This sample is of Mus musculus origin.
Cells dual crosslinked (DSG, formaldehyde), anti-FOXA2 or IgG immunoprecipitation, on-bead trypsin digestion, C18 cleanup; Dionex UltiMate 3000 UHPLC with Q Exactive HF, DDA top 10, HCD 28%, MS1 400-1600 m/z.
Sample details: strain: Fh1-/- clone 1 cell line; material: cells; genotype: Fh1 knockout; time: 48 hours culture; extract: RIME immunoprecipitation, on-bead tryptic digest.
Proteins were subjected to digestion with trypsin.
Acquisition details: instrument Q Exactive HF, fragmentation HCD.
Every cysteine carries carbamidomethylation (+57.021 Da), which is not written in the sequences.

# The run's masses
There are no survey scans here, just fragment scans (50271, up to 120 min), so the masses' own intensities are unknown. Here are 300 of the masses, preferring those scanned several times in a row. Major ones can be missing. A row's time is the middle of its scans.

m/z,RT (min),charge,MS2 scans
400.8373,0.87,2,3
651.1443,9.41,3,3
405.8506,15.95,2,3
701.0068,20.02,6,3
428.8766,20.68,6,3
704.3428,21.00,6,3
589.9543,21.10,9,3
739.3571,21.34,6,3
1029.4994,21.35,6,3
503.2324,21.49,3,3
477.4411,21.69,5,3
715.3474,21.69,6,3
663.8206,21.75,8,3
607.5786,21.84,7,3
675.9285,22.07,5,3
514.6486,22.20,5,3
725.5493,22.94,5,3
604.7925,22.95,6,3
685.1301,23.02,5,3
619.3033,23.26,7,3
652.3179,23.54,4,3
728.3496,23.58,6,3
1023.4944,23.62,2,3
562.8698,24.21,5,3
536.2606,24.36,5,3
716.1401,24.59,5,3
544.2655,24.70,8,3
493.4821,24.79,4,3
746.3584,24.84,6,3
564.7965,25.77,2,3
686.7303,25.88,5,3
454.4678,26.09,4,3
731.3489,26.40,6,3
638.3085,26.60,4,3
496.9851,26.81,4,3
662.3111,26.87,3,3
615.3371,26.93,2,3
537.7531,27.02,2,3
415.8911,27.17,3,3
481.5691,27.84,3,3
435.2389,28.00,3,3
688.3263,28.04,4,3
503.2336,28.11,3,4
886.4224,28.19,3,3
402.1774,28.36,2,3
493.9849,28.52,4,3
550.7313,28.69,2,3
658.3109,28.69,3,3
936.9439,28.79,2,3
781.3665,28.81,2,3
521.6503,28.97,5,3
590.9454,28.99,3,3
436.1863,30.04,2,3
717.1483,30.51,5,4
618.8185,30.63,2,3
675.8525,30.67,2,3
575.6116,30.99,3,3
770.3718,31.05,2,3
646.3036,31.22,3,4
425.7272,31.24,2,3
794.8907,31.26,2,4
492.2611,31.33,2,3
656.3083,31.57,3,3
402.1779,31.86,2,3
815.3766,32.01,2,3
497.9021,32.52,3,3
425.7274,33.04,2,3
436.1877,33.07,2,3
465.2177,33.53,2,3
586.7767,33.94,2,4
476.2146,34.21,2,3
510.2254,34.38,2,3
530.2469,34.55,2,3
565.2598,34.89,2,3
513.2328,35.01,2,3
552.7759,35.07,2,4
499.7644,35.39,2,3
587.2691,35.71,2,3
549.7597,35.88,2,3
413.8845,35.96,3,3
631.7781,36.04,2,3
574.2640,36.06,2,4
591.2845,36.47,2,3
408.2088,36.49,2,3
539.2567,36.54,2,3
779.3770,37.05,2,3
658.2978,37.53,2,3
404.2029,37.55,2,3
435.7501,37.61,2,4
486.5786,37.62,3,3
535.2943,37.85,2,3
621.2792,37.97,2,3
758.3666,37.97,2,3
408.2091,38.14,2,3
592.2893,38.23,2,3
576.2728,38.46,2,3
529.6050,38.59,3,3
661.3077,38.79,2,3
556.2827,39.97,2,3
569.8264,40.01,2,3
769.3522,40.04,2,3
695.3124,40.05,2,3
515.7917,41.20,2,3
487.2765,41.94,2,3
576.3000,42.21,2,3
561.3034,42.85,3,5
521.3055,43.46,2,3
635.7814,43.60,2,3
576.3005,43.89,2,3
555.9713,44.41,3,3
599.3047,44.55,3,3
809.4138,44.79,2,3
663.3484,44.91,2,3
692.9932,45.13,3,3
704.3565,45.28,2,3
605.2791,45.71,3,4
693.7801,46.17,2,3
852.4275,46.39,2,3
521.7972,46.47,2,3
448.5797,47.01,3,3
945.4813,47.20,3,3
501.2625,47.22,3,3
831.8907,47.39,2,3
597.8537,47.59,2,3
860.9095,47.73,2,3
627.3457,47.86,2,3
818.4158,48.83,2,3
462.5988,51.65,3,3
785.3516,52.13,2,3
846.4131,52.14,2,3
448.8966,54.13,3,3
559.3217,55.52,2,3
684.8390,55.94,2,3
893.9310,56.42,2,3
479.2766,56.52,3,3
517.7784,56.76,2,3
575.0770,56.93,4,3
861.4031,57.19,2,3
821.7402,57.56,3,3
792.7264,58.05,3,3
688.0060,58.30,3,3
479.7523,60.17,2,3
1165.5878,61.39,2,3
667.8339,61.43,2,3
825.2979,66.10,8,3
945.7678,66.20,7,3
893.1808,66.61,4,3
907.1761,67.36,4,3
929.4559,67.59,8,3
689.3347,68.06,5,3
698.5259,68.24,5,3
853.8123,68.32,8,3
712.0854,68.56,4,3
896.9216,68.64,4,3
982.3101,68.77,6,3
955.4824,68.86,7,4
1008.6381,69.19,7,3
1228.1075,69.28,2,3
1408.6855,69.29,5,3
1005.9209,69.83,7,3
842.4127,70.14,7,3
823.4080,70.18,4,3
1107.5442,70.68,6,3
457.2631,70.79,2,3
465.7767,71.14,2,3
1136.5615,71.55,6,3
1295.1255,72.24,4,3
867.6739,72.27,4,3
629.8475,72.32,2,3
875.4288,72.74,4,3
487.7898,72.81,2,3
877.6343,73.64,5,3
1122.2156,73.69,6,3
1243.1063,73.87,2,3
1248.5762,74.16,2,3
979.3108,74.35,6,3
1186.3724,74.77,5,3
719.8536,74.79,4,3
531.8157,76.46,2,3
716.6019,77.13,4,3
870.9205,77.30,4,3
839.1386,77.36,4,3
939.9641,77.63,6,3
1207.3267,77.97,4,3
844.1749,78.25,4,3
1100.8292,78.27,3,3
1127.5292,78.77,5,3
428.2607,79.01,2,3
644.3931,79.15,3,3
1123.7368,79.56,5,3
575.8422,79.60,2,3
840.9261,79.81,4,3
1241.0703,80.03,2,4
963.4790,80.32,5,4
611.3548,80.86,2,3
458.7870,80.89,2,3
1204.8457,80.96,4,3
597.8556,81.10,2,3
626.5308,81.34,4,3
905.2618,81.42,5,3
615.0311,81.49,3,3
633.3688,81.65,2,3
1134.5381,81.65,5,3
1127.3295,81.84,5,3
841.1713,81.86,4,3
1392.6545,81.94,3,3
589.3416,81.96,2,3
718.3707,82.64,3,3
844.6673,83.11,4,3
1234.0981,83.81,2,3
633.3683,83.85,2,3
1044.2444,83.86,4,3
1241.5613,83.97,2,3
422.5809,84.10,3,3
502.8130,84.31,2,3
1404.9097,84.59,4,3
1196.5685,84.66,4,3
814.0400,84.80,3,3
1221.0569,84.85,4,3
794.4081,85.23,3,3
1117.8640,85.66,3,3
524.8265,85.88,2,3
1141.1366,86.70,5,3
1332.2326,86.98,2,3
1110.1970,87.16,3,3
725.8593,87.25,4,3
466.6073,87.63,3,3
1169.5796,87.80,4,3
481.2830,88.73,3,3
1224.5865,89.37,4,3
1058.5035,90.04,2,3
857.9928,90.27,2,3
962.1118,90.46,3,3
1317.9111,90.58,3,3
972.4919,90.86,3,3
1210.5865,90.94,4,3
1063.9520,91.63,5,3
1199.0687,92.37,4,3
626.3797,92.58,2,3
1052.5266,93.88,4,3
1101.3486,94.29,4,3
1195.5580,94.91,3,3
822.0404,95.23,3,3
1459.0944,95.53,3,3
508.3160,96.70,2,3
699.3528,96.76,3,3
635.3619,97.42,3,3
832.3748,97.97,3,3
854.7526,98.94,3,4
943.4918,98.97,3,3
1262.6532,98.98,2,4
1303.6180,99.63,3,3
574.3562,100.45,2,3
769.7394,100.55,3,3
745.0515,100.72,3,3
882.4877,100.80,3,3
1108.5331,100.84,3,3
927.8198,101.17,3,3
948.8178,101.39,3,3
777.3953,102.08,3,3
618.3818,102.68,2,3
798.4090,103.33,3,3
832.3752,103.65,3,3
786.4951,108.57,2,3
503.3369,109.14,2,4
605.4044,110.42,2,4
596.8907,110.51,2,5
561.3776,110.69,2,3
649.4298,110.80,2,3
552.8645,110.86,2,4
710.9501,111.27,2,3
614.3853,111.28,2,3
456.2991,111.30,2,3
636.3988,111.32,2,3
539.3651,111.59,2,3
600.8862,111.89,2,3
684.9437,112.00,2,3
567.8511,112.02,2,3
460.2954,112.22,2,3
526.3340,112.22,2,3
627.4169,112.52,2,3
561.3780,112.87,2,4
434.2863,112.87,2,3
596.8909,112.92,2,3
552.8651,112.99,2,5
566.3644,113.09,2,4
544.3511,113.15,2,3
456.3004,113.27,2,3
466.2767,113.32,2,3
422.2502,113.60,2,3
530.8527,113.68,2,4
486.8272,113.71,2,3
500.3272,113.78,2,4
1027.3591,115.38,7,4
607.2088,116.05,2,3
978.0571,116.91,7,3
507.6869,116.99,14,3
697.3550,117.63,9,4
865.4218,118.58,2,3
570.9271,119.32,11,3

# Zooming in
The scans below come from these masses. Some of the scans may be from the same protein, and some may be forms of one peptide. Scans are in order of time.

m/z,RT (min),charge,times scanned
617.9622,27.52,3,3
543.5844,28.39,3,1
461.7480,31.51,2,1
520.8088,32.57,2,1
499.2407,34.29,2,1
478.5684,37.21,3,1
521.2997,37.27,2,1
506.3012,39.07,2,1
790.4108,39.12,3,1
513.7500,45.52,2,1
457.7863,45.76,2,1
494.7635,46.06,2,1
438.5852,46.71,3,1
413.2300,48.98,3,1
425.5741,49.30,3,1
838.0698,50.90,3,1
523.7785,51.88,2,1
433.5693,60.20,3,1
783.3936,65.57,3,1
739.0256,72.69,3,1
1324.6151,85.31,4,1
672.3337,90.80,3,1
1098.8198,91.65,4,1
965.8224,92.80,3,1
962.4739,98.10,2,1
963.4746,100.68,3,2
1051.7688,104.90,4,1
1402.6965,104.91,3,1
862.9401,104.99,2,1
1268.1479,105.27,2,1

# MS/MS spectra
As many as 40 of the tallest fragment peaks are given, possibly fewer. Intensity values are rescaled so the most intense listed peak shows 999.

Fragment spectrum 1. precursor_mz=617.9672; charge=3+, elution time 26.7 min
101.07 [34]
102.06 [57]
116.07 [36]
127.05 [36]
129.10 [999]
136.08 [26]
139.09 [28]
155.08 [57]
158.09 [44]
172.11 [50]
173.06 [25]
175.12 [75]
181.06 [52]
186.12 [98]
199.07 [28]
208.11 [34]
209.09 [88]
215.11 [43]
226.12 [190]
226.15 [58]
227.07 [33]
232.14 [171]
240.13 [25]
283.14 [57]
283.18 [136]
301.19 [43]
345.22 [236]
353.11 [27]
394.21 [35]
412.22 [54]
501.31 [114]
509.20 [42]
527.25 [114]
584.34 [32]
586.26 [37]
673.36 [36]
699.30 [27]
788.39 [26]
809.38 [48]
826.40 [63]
Proposed peptide: KWAEEFNDETNVRGR at M+1
Assignment confidence: uncertain, 45%
Alternatives: APRSSWCEDVRYLGR [outside chance, 10%]
More than one peptide fits the precursor and some of the fragments.
From: Transcriptional regulator ATRX (Atrx, Q61687), if the peptide is right
Interpreted peaks (top candidate):
102.06 → imm. E
158.09 → b2++
175.12 → y1
215.11 → y2-NH3
232.14 → y2
301.19 → y5++

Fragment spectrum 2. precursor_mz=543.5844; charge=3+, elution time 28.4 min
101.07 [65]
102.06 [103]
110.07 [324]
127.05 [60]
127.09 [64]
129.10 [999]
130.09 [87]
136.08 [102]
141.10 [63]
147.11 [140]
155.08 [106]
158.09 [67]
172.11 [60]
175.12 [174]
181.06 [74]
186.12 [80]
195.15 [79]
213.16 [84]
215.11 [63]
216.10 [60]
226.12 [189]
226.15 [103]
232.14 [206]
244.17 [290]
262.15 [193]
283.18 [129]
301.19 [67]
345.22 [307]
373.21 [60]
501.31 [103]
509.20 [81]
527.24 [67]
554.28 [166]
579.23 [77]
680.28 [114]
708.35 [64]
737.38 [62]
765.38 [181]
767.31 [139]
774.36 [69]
Proposed peptide: WRPNPGGPSTSDDSR
Assignment confidence: secure, 99%
Alternatives: none found
From: Zinc finger CCHC-type and RNA-binding motif-containing protein 1 (Zcrb1, Q9CZ96)
Interpreted peaks:
158.09 → y1-NH3
175.12 → y1
262.15 → y2
554.28 → b4
579.23 → y5
680.28 → y6
708.35 → b6
737.38 → a7
765.38 → b7
767.31 → y7

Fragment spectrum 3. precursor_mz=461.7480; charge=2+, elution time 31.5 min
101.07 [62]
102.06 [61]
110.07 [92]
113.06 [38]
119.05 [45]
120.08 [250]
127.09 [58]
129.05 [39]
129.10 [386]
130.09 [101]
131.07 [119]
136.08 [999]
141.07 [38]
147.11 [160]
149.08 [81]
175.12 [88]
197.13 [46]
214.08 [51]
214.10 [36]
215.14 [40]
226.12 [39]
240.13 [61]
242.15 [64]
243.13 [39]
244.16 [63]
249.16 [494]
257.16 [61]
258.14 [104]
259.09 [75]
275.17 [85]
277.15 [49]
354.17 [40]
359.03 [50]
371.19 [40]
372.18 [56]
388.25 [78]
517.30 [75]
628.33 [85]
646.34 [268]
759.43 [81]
Proposed peptide: YIEELQK
Assignment confidence: secure, 98%
Alternatives: none found
From: Ras-specific guanine nucleotide-releasing factor RalGPS1 (Ralgps1, A2AR50) (or a close relative)
Interpreted peaks:
101.07 → imm. Q
102.06 → imm. E
129.10 → y1-H2O
130.09 → y1-NH3
136.08 → imm. Y
147.11 → y1
215.14 → int(IE-CO)
242.15 → int(LQ)
243.13 → int(IE)
249.16 → a2
257.16 → y2-H2O
258.14 → y2-NH3
259.09 → int(EE)
275.17 → y2
277.15 → b2
354.17 → int(IEE-H2O)
371.19 → int(ELQ)
372.18 → int(IEE)
388.25 → y3
517.30 → y4
628.33 → y5-H2O
646.34 → y5
759.43 → y6

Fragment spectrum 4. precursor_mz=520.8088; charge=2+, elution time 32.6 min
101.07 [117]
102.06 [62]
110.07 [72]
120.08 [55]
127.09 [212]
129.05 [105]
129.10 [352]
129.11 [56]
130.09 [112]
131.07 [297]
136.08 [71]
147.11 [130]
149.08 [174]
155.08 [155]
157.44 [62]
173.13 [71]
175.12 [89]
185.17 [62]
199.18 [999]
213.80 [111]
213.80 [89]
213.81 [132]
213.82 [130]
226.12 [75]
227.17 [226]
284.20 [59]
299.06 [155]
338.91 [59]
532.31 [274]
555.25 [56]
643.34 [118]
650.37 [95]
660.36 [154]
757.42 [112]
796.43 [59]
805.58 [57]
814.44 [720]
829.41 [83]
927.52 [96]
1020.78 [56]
Proposed peptide: ILGPQGNTIK
Assignment confidence: secure, 99%
Alternatives: none found
From: KH domain-containing, RNA-binding, signal transduction-associated protein 1 (Khdrbs1, Q60749)
Interpreted peaks:
101.07 → imm. Q
127.09 → int(GP-CO)
129.10 → y1-H2O
130.09 → y1-NH3
147.11 → y1
155.08 → int(GP)
199.18 → a2
226.12 → int(PQ)
227.17 → b2
284.20 → b3
532.31 → y5
643.34 → y6-NH3
660.36 → y6
757.42 → y7
796.43 → y8-H2O
814.44 → y8
927.52 → y9

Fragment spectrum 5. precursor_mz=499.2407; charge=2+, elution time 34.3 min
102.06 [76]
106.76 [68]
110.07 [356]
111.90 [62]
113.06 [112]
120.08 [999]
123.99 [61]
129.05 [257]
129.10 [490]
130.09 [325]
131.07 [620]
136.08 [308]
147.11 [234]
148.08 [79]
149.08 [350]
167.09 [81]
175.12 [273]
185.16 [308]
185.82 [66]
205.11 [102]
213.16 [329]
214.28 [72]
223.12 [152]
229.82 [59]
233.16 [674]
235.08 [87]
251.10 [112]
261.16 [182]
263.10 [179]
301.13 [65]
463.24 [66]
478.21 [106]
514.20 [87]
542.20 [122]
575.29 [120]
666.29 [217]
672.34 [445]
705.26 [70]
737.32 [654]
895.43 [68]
Proposed peptide: FIASTGMDR
Assignment confidence: favoured, 75%
Alternatives: none found
From: Pre-mRNA-processing factor 19 (Prpf19, Q99KP6), if the peptide is right
Interpreted peaks:
120.08 → imm. F
175.12 → y1
233.16 → a2
261.16 → b2
478.21 → y4
666.29 → y6
737.32 → y7

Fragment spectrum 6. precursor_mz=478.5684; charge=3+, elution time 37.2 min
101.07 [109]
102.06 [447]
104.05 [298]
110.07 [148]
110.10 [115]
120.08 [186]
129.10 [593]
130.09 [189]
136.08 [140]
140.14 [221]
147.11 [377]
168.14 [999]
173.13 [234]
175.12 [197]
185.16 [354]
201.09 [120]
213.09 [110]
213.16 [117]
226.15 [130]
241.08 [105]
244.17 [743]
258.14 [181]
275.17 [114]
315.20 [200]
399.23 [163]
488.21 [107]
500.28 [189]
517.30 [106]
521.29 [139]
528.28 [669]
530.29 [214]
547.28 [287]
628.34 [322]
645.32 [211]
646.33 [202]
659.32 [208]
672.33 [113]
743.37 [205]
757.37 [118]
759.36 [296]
Proposed peptide: RIEEMEEELQK
Assignment confidence: secure, 99%
Alternatives: none found
From: Transport and Golgi organization protein 1 homolog (Mia3, Q8BI84)
Interpreted peaks:
101.07 → imm. Q
102.06 → imm. E
104.05 → imm. M
129.10 → y1-H2O
130.09 → y1-NH3
147.11 → y1
258.14 → y2-NH3
275.17 → y2
399.23 → b3
500.28 → a4
517.30 → y4
528.28 → b4
646.33 → y5
659.32 → b5
757.37 → y6-H2O

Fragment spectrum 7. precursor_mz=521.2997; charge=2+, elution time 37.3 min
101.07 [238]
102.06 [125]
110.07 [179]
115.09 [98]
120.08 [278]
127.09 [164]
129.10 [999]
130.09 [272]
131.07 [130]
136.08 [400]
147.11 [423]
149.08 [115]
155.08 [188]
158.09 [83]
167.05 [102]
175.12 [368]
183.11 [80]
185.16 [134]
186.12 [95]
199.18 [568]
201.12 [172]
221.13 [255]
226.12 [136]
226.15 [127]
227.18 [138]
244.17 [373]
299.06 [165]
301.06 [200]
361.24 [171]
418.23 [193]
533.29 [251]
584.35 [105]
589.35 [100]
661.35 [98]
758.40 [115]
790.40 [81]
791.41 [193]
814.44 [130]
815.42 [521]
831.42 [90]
Against scan 4, this peptide measures about 0.98 Da heavier. The peaks in common include scan 4's b2 and y1. Moved by the same mass: scan 4's y5 to 533.29, y6 to 661.35, y7 to 758.40, y8 to 815.42.
Proposed peptide: ILGPQGN(deam)TIK
Assignment confidence: secure, 98%
Alternatives: none found
From: KH domain-containing, RNA-binding, signal transduction-associated protein 1 (Khdrbs1, Q60749)
Interpreted peaks:
101.07 → imm. Q
129.10 → y1-H2O
130.09 → y1-NH3
147.11 → y1
199.18 → a2
227.18 → b2
361.24 → y3
533.29 → y5
661.35 → y6
758.40 → y7
815.42 → y8

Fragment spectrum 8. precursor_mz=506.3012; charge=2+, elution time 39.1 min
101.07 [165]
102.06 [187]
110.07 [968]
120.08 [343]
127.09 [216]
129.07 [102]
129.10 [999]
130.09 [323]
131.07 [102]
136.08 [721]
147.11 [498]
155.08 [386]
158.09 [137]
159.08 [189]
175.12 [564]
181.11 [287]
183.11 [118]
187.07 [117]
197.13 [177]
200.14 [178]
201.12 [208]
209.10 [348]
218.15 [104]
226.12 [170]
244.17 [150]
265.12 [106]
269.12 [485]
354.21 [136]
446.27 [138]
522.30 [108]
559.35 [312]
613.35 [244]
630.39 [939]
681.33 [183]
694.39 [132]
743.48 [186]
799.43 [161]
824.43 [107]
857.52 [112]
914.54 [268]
Proposed peptide: PGNIALVTAR
Assignment confidence: secure, 99%
Alternatives: none found
From: Coiled-coil domain-containing protein 137 (Ccdc137, Q8R0K4)
Interpreted peaks:
127.09 → a2
155.08 → b2
158.09 → y1-NH3
175.12 → y1
269.12 → b3
446.27 → y4
559.35 → y5
630.39 → y6
743.48 → y7
857.52 → y8
914.54 → y9

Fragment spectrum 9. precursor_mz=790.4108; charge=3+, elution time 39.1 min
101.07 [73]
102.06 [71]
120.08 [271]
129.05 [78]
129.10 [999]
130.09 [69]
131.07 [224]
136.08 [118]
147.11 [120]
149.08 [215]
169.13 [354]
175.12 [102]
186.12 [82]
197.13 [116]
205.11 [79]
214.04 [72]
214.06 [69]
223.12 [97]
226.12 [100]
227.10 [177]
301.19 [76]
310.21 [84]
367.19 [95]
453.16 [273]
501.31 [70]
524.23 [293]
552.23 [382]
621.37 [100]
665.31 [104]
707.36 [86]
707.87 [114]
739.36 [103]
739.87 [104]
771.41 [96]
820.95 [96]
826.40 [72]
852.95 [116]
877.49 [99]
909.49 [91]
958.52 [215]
Proposed peptide: (pyro)-QDEPVIVKPM(ox)PGRPNTQNPPR
Assignment confidence: probable, 90%
Alternatives: none found
From: Transport and Golgi organization protein 1 homolog (Mia3, Q8BI84)
Interpreted peaks:
101.07 → imm. Q
102.06 → imm. E
175.12 → y1
310.21 → int(PVI)
453.16 → b4
524.23 → a5
552.23 → b5
665.31 → b6
707.36 → y13-CH4SO++
707.87 → y13-CH4SO++ M+1
739.36 → y13++
739.87 → y13++ M+1
820.95 → y15-CH4SO++
826.40 → y7
852.95 → y15++
877.49 → y16-CH4SO++
909.49 → y16++

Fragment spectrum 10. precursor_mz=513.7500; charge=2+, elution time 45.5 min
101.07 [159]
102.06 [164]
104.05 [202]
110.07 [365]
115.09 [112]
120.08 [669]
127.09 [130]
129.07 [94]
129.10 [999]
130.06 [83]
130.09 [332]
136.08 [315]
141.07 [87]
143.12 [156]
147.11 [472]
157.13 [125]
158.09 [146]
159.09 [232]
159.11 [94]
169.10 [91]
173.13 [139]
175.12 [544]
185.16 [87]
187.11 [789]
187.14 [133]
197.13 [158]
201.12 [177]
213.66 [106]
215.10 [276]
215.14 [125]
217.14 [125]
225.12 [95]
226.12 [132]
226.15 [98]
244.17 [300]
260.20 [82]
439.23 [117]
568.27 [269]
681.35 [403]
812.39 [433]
Proposed peptide: DVMLETYR
Assignment confidence: secure, 99%
Alternatives: none found
From: Zinc finger protein 120 (Zfp120, Q8BZW4) (or a close relative)
Interpreted peaks:
102.06 → imm. E
104.05 → imm. M
136.08 → imm. Y
158.09 → y1-NH3
175.12 → y1
187.11 → a2
215.10 → b2
439.23 → y3
568.27 → y4
681.35 → y5
812.39 → y6

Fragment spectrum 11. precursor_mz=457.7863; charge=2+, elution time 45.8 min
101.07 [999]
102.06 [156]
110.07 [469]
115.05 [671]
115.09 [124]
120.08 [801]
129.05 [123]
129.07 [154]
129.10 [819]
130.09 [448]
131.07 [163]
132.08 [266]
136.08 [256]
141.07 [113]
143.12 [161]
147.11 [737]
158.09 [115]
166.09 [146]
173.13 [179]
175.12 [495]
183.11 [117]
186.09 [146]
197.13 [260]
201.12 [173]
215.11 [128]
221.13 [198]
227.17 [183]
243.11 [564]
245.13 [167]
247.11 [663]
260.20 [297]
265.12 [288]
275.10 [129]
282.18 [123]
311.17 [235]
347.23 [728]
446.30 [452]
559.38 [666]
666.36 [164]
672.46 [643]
Proposed peptide: GGQLLVSLK
Assignment confidence: secure, 99%
Alternatives: none found
From: U3 small nucleolar RNA-associated protein 15 homolog (Utp15, Q8C7V3)
Interpreted peaks:
101.07 → imm. Q
115.05 → b2
129.10 → y1-H2O
130.09 → y1-NH3
147.11 → y1
215.11 → a3
243.11 → b3
260.20 → y2
347.23 → y3
446.30 → y4
559.38 → y5
672.46 → y6

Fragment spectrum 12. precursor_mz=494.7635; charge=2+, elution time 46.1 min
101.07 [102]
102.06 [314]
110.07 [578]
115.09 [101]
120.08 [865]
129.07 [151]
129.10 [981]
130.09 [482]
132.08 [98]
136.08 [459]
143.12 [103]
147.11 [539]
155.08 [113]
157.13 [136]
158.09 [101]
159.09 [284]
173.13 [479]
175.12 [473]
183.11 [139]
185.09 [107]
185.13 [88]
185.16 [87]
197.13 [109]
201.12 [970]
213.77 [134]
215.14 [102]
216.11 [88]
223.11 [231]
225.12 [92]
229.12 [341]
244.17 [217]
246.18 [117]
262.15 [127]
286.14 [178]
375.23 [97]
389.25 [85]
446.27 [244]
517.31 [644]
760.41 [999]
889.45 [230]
Proposed peptide: VEGWAALSR
Assignment confidence: secure, 99%
Alternatives: none found
From: Ribosomal oxygenase 1 (Riox1, Q9JJF3)
Interpreted peaks:
102.06 → imm. E
158.09 → y1-NH3
159.09 → imm. W
175.12 → y1
201.12 → a2
229.12 → b2
262.15 → y2
286.14 → b3
375.23 → y3
446.27 → y4
517.31 → y5
760.41 → y7
889.45 → y8

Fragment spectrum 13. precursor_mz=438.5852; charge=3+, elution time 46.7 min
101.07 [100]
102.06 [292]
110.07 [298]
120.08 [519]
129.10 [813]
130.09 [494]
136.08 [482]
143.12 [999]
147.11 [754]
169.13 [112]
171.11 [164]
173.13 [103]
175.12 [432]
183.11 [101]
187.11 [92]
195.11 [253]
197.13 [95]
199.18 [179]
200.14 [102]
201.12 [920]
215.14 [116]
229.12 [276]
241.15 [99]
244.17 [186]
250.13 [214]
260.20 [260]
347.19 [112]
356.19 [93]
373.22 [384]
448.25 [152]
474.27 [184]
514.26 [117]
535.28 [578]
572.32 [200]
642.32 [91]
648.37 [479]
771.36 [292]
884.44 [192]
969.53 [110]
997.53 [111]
Proposed peptide: AVDRLEQELLK
Assignment confidence: probable, 90%
Alternatives: none found
From: Coiled-coil domain-containing protein 137 (Ccdc137, Q8R0K4)
Interpreted peaks:
101.07 → imm. Q
102.06 → imm. E
129.10 → y1-H2O
130.09 → y1-NH3
143.12 → a2
147.11 → y1
171.11 → b2
260.20 → y2
514.26 → int(DRLE)
572.32 → y9++

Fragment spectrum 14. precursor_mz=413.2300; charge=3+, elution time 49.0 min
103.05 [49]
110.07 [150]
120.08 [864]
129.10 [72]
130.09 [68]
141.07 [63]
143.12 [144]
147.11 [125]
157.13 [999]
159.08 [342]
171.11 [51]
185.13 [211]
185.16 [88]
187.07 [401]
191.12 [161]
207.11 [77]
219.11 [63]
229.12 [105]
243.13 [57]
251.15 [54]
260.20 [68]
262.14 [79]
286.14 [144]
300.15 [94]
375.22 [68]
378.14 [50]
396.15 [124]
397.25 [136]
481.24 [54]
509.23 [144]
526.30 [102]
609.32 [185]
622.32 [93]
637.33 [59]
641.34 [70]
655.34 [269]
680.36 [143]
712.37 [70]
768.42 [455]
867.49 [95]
Proposed peptide: ALDAVLEEHLK
Assignment confidence: secure, 99%
Alternatives: none found
From: HEAT repeat-containing protein 1 (Heatr1, G3X9B1)
Interpreted peaks:
110.07 → imm. H
129.10 → y1-H2O
130.09 → y1-NH3
143.12 → int(AV-CO)
147.11 → y1
157.13 → a2
159.08 → int(DA-CO)
171.11 → int(AV)
185.13 → b2
187.07 → int(DA)
229.12 → int(LD)
243.13 → int(LE)
251.15 → int(HL)
260.20 → y2
286.14 → int(DAV)
300.15 → b3
378.14 → int(EEH-H2O)
396.15 → int(EEH)
397.25 → y3
509.23 → int(LEEH)
526.30 → y4
637.33 → y5-H2O
655.34 → y5
768.42 → y6
867.49 → y7

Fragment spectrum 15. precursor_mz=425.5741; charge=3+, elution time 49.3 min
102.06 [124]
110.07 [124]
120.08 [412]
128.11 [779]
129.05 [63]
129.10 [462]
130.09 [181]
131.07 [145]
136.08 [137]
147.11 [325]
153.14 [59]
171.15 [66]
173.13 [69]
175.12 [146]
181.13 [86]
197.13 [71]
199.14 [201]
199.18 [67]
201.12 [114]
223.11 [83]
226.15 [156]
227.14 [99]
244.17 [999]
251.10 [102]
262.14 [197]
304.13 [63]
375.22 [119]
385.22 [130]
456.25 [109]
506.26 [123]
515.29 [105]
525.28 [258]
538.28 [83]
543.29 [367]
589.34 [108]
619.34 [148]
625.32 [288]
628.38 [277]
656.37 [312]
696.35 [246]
Proposed peptide: REVASLLFDPK
Assignment confidence: secure, 99%
Alternatives: none found
From: HEAT repeat-containing protein 1 (Heatr1, G3X9B1)
Interpreted peaks:
102.06 → imm. E
120.08 → imm. F
129.10 → y1-H2O
130.09 → y1-NH3
147.11 → y1
173.13 → int(SL-CO)
201.12 → int(SL)
226.15 → y2-H2O
227.14 → y2-NH3
244.17 → y2
385.22 → b3
456.25 → b4
506.26 → y4
515.29 → a5
525.28 → b5-H2O
543.29 → b5
619.34 → y5
628.38 → a6
656.37 → b6

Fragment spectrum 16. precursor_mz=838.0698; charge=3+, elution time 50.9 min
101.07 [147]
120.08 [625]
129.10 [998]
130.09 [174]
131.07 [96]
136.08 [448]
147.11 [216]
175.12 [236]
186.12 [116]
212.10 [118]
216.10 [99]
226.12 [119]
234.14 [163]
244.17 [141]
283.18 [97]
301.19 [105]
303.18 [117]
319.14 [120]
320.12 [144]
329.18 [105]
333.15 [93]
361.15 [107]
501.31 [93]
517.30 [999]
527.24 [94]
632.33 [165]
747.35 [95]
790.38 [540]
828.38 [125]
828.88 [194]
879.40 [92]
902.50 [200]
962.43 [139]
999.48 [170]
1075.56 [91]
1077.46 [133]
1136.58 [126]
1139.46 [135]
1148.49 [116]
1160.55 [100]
Proposed peptide: KGATGATTTIYAVEADGDPNAGFER
Assignment confidence: probable, 90%
Alternatives: none found
From: Chromodomain-helicase-DNA-binding protein 1 (Chd1, P40201)
Interpreted peaks:
120.08 → b3-H2O++
136.08 → imm. Y
175.12 → y1
186.12 → b2
226.12 → y3++
790.38 → y7
902.50 → b10
962.43 → y9
1077.46 → y10
1136.58 → b12
1148.49 → y11

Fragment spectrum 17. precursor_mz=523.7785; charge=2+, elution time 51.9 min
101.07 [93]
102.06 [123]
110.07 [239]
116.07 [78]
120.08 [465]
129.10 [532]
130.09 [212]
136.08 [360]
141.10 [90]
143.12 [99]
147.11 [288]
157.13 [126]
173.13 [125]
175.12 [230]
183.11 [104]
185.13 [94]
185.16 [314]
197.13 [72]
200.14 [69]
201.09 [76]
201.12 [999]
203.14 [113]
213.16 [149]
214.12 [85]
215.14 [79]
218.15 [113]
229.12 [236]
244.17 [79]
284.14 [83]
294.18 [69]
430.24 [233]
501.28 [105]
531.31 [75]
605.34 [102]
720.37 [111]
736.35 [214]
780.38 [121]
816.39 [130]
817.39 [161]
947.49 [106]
Proposed peptide: VGGLDFSPVR
Assignment confidence: probable, 85%
Alternatives: none found
From: Forkhead box protein M1 (Foxm1, O08696)
Interpreted peaks:
120.08 → imm. F
129.10 → a2
175.12 → y1
214.12 → b3
605.34 → y5
720.37 → y6
947.49 → y9

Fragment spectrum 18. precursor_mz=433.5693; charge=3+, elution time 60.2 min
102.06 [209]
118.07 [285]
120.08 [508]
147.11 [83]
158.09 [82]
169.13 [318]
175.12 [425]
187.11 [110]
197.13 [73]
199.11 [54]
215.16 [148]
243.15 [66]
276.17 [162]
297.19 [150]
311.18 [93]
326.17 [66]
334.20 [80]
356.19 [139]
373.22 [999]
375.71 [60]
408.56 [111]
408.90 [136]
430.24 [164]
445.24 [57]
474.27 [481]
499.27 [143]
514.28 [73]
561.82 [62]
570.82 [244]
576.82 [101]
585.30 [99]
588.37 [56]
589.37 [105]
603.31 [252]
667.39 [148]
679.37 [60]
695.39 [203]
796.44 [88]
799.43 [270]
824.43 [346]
Proposed peptide: RTHTGKSGTPTR
Assignment confidence: probable, 90%
Alternatives: none found
From: Zinc finger protein 526 (Znf526, Q8BI66)
Interpreted peaks:
158.09 → y1-NH3
175.12 → y1
187.11 → y3++
276.17 → y2
356.19 → y3-NH3
373.22 → y3
474.27 → y4

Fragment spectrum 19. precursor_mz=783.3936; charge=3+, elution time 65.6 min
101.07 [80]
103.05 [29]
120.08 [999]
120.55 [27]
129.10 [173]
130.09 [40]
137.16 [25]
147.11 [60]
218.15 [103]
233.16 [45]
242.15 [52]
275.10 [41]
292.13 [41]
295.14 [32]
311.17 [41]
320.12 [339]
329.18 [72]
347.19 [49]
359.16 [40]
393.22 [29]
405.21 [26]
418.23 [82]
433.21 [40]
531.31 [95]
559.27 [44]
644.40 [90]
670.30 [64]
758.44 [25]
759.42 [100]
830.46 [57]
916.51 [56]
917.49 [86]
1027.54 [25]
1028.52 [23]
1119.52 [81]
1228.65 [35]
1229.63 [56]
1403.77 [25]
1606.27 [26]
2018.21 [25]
Proposed peptide: KVTVEDLFSEDFKIHDPEAK at M+1
Assignment confidence: probable, 90%
Alternatives: none found
From: A-type potassium channel modulatory protein DPP6 (Dpp6, Q9Z218)
Interpreted peaks:
120.08 → imm. F
129.10 → y1-H2O
130.09 → y1-NH3
147.11 → y1
218.15 → y2
329.18 → y3-H2O
347.19 → y3
393.22 → b7++
405.21 → y7++
559.27 → y5

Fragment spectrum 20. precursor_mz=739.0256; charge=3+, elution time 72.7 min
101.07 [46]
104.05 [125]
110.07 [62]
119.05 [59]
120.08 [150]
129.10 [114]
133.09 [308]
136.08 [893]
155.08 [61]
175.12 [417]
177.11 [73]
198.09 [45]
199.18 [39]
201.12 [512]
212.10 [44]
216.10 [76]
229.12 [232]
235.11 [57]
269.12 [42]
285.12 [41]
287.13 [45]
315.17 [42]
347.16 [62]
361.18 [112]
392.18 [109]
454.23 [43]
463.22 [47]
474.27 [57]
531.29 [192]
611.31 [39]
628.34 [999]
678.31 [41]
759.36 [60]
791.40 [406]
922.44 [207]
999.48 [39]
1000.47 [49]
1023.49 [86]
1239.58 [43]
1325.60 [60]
Proposed peptide: DLYANTVLSGGTTMYPGIADR
Assignment confidence: uncertain, 50%
Alternatives: DLYANTVLSGGTTMYPGLADR [uncertain, 50%]
Mass alone cannot separate the I and L versions.
From: Actin, cytoplasmic 2 (Actg1, P63260) (or a close relative)
Interpreted peaks (top candidate):
104.05 → imm. M
136.08 → imm. Y
155.08 → int(PG)
175.12 → y1
198.09 → int(NT-H2O)
201.12 → a2
216.10 → int(NT)
229.12 → b2
235.11 → int(YA)
269.12 → int(ANT-H2O)
287.13 → int(ANT)
315.17 → int(NTV)
361.18 → y3
392.18 → b3
454.23 → int(PGIAD)
463.22 → b4
474.27 → y4
531.29 → y5
611.31 → y6-NH3
628.34 → y6
678.31 → b6
759.36 → b7-H2O
791.40 → y7
922.44 → y8
1023.49 → y9
1325.60 → y13

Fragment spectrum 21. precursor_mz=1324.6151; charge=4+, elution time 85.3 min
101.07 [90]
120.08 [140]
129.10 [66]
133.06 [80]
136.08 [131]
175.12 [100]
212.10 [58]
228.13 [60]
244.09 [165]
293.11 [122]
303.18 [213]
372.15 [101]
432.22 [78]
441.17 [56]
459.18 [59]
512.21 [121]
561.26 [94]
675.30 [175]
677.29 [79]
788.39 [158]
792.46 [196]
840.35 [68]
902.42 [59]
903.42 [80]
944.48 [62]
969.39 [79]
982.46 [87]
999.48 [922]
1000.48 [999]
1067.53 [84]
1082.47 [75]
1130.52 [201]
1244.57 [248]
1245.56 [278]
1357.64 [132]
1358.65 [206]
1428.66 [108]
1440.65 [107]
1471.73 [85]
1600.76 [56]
Proposed peptide: unknown

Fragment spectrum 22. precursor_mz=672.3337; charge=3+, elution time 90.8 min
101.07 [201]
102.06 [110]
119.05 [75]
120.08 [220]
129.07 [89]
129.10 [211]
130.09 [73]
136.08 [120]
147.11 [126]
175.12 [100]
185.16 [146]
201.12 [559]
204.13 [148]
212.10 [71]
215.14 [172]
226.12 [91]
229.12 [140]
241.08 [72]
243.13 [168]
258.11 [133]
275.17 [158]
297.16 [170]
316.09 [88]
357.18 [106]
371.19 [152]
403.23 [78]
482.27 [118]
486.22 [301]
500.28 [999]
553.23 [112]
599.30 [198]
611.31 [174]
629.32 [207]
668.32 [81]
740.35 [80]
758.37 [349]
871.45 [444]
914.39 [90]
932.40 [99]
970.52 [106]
Proposed peptide: DLQEIMDSLVLEEPGAAGK
Assignment confidence: secure, 99%
Alternatives: none found
From: Pleckstrin homology-like domain family B member 1 (Phldb1, Q6PDH0)
Interpreted peaks:
101.07 → imm. Q
102.06 → imm. E
129.07 → int(GA)
129.10 → y1-H2O
130.09 → y1-NH3
147.11 → y1
201.12 → a2
204.13 → y2
215.14 → int(EI-CO)
226.12 → int(PGA)
229.12 → b2
243.13 → int(EI)
258.11 → int(QE)
275.17 → y3
297.16 → int(PGAA)
357.18 → b3
371.19 → int(LQE)
403.23 → y5
486.22 → b4
500.28 → y6
599.30 → b5
611.31 → y7-H2O
629.32 → y7
740.35 → y8-H2O
758.37 → y8
871.45 → y9
914.39 → b8-H2O
932.40 → b8
970.52 → y10

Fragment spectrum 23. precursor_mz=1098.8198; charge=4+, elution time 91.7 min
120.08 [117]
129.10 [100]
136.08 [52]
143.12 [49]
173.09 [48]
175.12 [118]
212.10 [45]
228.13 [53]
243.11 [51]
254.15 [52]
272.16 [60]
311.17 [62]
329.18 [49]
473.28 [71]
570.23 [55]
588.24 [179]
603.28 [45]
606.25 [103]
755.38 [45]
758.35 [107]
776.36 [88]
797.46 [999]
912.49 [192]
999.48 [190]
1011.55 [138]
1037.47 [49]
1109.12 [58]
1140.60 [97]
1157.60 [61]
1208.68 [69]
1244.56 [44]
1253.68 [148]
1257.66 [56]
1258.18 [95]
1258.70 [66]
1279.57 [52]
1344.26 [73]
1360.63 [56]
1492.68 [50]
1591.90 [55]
Proposed peptide: unidentified

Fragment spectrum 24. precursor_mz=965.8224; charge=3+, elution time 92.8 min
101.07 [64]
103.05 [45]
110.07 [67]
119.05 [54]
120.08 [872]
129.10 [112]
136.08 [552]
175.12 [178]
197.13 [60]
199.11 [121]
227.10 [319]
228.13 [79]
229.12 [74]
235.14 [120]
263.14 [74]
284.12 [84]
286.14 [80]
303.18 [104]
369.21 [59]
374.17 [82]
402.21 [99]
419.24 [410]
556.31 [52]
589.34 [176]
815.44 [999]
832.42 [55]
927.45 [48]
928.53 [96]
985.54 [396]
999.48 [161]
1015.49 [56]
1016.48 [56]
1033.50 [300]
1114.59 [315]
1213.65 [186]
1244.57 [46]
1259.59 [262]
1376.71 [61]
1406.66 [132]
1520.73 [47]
Proposed peptide: VPYPVFESNPEFLYVEGLPEGIPFR
Assignment confidence: secure, 99%
Alternatives: none found
From: General transcription factor II-I (Gtf2i, Q9ESZ8)
Interpreted peaks:
120.08 → imm. F
136.08 → imm. Y
175.12 → y1
197.13 → b2
199.11 → int(PE-CO)
227.10 → int(PE)
229.12 → int(VE)
235.14 → int(YV-CO)
263.14 → int(YV)
284.12 → int(PEG)
286.14 → int(VEG)
374.17 → int(PEF)
402.21 → y3-NH3
419.24 → y3
556.31 → b5
589.34 → y5
815.44 → y7
832.42 → b7
985.54 → y9
1015.49 → b9-H2O
1016.48 → b9-NH3
1033.50 → b9
1114.59 → y10
1213.65 → y11
1259.59 → b11
1376.71 → y12
1406.66 → b12

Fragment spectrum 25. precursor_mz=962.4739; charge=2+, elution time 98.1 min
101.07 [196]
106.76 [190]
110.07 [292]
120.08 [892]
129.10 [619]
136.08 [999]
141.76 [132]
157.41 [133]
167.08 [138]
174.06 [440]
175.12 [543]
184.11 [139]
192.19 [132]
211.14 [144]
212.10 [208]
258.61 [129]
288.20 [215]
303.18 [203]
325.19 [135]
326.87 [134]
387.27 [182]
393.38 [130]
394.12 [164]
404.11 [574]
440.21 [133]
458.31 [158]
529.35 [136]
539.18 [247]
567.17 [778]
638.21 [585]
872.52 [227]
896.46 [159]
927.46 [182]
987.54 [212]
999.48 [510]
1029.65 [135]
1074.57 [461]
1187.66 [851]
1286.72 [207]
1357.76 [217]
Proposed peptide: (ac)-MDDYAVLSDTELAAVLR
Assignment confidence: secure, 99%
Alternatives: none found
From: Emerin (Emd, O08579)
Interpreted peaks:
136.08 → imm. Y
174.06 → b1
175.12 → y1
288.20 → y2
387.27 → y3
394.12 → int(DDY)
404.11 → b3
458.31 → y4
529.35 → y5
539.18 → a4
567.17 → b4
638.21 → b5
872.52 → y8
987.54 → y9
1074.57 → y10
1187.66 → y11
1286.72 → y12
1357.76 → y13

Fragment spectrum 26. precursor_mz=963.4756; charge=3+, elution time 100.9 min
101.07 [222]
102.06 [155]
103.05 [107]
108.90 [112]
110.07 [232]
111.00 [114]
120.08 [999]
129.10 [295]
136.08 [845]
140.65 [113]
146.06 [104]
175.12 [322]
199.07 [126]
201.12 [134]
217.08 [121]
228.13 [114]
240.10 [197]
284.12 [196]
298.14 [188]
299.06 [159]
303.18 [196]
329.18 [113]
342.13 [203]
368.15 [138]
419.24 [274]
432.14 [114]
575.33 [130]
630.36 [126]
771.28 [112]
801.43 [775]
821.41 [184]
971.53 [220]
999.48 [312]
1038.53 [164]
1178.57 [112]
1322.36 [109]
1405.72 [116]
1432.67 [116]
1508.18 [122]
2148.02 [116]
Proposed peptide: VPFALFESFPEDFYVEGLPEGVPFR
Assignment confidence: probable, 90%
Alternatives: none found
From: General transcription factor II-I (Gtf2i, Q9ESZ8)
Interpreted peaks:
102.06 → imm. E
120.08 → imm. F
136.08 → imm. Y
175.12 → y1
199.07 → int(ES-H2O)
217.08 → int(ES)
284.12 → int(PEG)
342.13 → int(PED)
419.24 → y3
575.33 → y5
801.43 → y7
971.53 → y9
999.48 → y17++
1038.53 → b9

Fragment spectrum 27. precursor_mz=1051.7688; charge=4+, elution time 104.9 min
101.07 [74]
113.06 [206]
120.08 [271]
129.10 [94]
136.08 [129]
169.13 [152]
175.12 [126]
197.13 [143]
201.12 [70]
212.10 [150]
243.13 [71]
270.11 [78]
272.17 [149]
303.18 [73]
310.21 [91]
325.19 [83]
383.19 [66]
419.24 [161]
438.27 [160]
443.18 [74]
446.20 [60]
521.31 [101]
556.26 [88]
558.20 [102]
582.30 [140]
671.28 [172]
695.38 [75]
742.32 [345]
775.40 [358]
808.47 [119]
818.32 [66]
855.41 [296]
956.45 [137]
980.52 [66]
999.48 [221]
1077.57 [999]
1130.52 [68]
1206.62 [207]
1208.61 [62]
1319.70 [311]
Proposed peptide: DPSEELALTSSPNFSQEDLGEPVLQTVLEPGDLLYFPR at M+1
Assignment confidence: uncertain, 60%
Alternatives: DPSEELALTSSPN(deam)FSQEDLGEPVLQTVLEPGDLLYFPR [outside chance, 20%]; DPSEELALTSSPNFSQEDLGEPVLQ(deam)TVLEPGDLLYFPR [outside chance, 5%]
A deamidated peptide is hard to tell from a heavier isotope of the unmodified one.
From: Ribosomal oxygenase 1 (Riox1, Q9JJF3)
Interpreted peaks (top candidate):
101.07 → imm. Q
120.08 → imm. F
136.08 → imm. Y
169.13 → int(PV-CO)
175.12 → y1
197.13 → int(PV)
201.12 → int(TV)
212.10 → int(PN)
243.13 → int(EL)
270.11 → int(PGD)
272.17 → y2
310.21 → int(PVL)
383.19 → int(GEPV)
419.24 → y3
438.27 → int(PVLQ)
443.18 → int(PSEE)
446.20 → int(SPNF)
556.26 → int(PSEEL)
558.20 → b5
582.30 → y4
671.28 → b6
695.38 → y5
742.32 → b7
808.47 → y6
855.41 → b8
956.45 → b9
980.52 → y8
1077.57 → y9
1130.52 → b11
1206.62 → y10
1319.70 → y11

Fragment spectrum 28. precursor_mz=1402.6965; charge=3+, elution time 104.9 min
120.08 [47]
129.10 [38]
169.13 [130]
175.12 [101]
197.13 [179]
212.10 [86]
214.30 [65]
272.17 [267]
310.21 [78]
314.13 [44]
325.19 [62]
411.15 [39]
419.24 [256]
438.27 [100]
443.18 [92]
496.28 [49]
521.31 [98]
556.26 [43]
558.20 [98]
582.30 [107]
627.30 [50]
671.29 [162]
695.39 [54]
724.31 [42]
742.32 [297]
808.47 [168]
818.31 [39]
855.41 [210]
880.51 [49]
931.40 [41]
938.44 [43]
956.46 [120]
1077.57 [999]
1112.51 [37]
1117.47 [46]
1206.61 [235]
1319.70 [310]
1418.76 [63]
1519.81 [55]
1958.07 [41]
Proposed peptide: DPSEELALTSSPNFSQEDLGEPVLQTVLEPGDLLYFPR at M+3
Assignment confidence: favoured, 75%
Alternatives: DPSEELALTSSPN(deam)FSQEDLGEPVLQTVLEPGDLLYFPR at M+2 [outside chance, 5%]; DPSEELALTSSPNFSQEDLGEPVLQ(deam)TVLEPGDLLYFPR at M+2 [outside chance, 5%]
A deamidated peptide is hard to tell from a heavier isotope of the unmodified one.
From: Ribosomal oxygenase 1 (Riox1, Q9JJF3)
Interpreted peaks (top candidate):
120.08 → imm. F
169.13 → int(PV-CO)
175.12 → y1
197.13 → int(PV)
212.10 → int(PN)
272.17 → y2
310.21 → int(PVL)
314.13 → int(PSE)
411.15 → b4-H2O
419.24 → y3
438.27 → int(PVLQ)
443.18 → int(PSEE)
496.28 → int(PGDLL)
556.26 → int(PSEEL)
558.20 → b5
582.30 → y4
627.30 → int(PSEELA)
671.29 → b6
695.39 → y5
724.31 → b7-H2O
742.32 → b7
808.47 → y6
855.41 → b8
938.44 → b9-H2O
956.46 → b9
1077.57 → y9
1112.51 → b11-H2O
1206.61 → y10
1319.70 → y11
1418.76 → y12
1519.81 → y13

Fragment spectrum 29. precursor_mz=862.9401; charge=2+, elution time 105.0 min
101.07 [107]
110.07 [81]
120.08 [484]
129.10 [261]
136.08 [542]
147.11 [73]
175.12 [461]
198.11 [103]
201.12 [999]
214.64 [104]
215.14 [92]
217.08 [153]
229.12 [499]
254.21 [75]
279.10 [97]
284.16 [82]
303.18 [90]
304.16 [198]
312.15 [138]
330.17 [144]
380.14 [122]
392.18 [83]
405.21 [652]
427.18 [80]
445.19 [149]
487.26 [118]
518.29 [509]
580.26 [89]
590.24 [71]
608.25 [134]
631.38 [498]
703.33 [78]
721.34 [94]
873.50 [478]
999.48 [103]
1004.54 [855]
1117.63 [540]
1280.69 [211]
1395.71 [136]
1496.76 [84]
Proposed peptide: DLTDYLMK(glut)ILTER
Assignment confidence: probable, 90%
Alternatives: none found
From: Actin, cytoplasmic 2 (Actg1, P63260) (or a close relative)
Interpreted peaks:
136.08 → imm. Y
175.12 → y1
201.12 → a2
215.14 → int(LT)
217.08 → int(TD)
229.12 → b2
279.10 → int(DY)
304.16 → y2
312.15 → b3-H2O
330.17 → b3
380.14 → int(TDY)
392.18 → int(DYL)
405.21 → y3
427.18 → b4-H2O
445.19 → b4
487.26 → int(LMK(glut))
518.29 → y4
580.26 → a5
590.24 → b5-H2O
608.25 → b5
631.38 → y5
703.33 → b6-H2O
721.34 → b6
873.50 → y6
1004.54 → y7
1117.63 → y8
1280.69 → y9
1395.71 → y10
1496.76 → y11

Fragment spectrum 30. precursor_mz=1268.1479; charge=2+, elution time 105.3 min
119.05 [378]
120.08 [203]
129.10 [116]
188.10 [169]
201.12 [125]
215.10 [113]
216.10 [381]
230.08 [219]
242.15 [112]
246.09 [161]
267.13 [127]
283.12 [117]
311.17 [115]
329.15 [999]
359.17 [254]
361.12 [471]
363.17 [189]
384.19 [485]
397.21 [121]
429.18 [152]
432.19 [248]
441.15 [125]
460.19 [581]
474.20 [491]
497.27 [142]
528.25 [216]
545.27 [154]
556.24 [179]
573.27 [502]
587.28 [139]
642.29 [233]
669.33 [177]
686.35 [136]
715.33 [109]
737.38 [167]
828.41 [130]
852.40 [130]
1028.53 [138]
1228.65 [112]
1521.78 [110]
Proposed peptide: VDNMIIQSISLLDQLDKDINTF
Assignment confidence: probable, 90%
Alternatives: none found
From: Nucleolar protein 56 (Nop56, Q9D6Z1)
Interpreted peaks:
120.08 → imm. F
215.10 → b2
267.13 → y2
329.15 → b3
359.17 → int(NMI)
361.12 → int(DNM)
363.17 → y3-H2O
432.19 → a4
460.19 → b4
474.20 → int(DNMI)
545.27 → a5
556.24 → b5-NH3
573.27 → b5
669.33 → b6-NH3
686.35 → b6
737.38 → y6
852.40 → y7
1521.78 → y13

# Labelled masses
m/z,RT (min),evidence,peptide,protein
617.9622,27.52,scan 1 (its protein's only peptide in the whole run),KWAEEFNDETNVRGR at M+1 (only a guess),"Atrx, if the peptide is right (rests on one peptide)"
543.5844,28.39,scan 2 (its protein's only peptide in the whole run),WRPNPGGPSTSDDSR,Zcrb1 (rests on one peptide)
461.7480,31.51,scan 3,YIEELQK,Ralgps1 (or a close relative)
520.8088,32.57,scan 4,ILGPQGNTIK,Khdrbs1
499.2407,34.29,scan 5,FIASTGMDR (uncertain),"Prpf19, if the peptide is right"
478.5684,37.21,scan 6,RIEEMEEELQK,Mia3
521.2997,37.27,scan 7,ILGPQGN(deam)TIK,Khdrbs1
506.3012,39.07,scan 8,PGNIALVTAR,Ccdc137
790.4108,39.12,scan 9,(pyro)-QDEPVIVKPM(ox)PGRPNTQNPPR,Mia3
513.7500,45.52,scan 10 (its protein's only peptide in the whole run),DVMLETYR,Zfp120 (or a close relative) (rests on one peptide)
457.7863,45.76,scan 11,GGQLLVSLK,Utp15
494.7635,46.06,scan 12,VEGWAALSR,Riox1
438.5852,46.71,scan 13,AVDRLEQELLK,Ccdc137
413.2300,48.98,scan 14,ALDAVLEEHLK,Heatr1
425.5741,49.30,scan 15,REVASLLFDPK,Heatr1
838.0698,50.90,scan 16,KGATGATTTIYAVEADGDPNAGFER,Chd1
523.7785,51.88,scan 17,VGGLDFSPVR,Foxm1
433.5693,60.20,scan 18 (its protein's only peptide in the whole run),RTHTGKSGTPTR,Znf526 (rests on one peptide)
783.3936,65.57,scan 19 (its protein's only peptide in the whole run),KVTVEDLFSEDFKIHDPEAK at M+1,Dpp6 (rests on one peptide)
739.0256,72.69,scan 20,DLYANTVLSGGTTMYPGIADR (I or L uncertain),Actg1 (or a close relative)
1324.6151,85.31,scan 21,unlabelled,-
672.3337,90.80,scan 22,DLQEIMDSLVLEEPGAAGK,Phldb1
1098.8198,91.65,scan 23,unlabelled,-
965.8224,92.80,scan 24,VPYPVFESNPEFLYVEGLPEGIPFR,Gtf2i
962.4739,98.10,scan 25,(ac)-MDDYAVLSDTELAAVLR,Emd
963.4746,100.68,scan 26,VPFALFESFPEDFYVEGLPEGVPFR,Gtf2i
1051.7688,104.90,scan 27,DPSEELALTSSPNFSQEDLGEPVLQTVLEPGDLLYFPR at M+1 (uncertain),Riox1
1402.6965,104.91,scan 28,DPSEELALTSSPNFSQEDLGEPVLQTVLEPGDLLYFPR at M+3 (uncertain),Riox1
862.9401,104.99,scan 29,DLTDYLMK(glut)ILTER,Actg1 (or a close relative)
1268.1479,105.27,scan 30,VDNMIIQSISLLDQLDKDINTF,Nop56

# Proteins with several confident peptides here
- Scans 6 and 9: 2 peptides of Transport and Golgi organization protein 1 homolog (Mia3, Q8BI84). These scans cover residues 1599-1609 and 1664-1684 of its 1930 residues.
- Scans 8 and 13: 2 peptides of Coiled-coil domain-containing protein 137 (Ccdc137, Q8R0K4). These scans cover residues 4-13 and 181-191 of its 290 residues.
- Scans 12, 27 and 28: 2 peptides of Ribosomal oxygenase 1 (Riox1, Q9JJF3). These scans cover residues 114-122 and 326-363 of its 603 residues.
- Scans 14 and 15: 2 peptides of HEAT repeat-containing protein 1 (Heatr1, G3X9B1). These scans cover residues 24-34 and 439-449 of its 2143 residues.
- Scans 20 and 29: 2 peptides of Actin, cytoplasmic 2 (Actg1, P63260). These scans cover residues 184-196 and 292-312 of its 375 residues. Each could also come from a close relative.
- Scans 24 and 26: 2 peptides of General transcription factor II-I (Gtf2i, Q9ESZ8). These scans cover residues 595-619 and 757-781 of its 998 residues.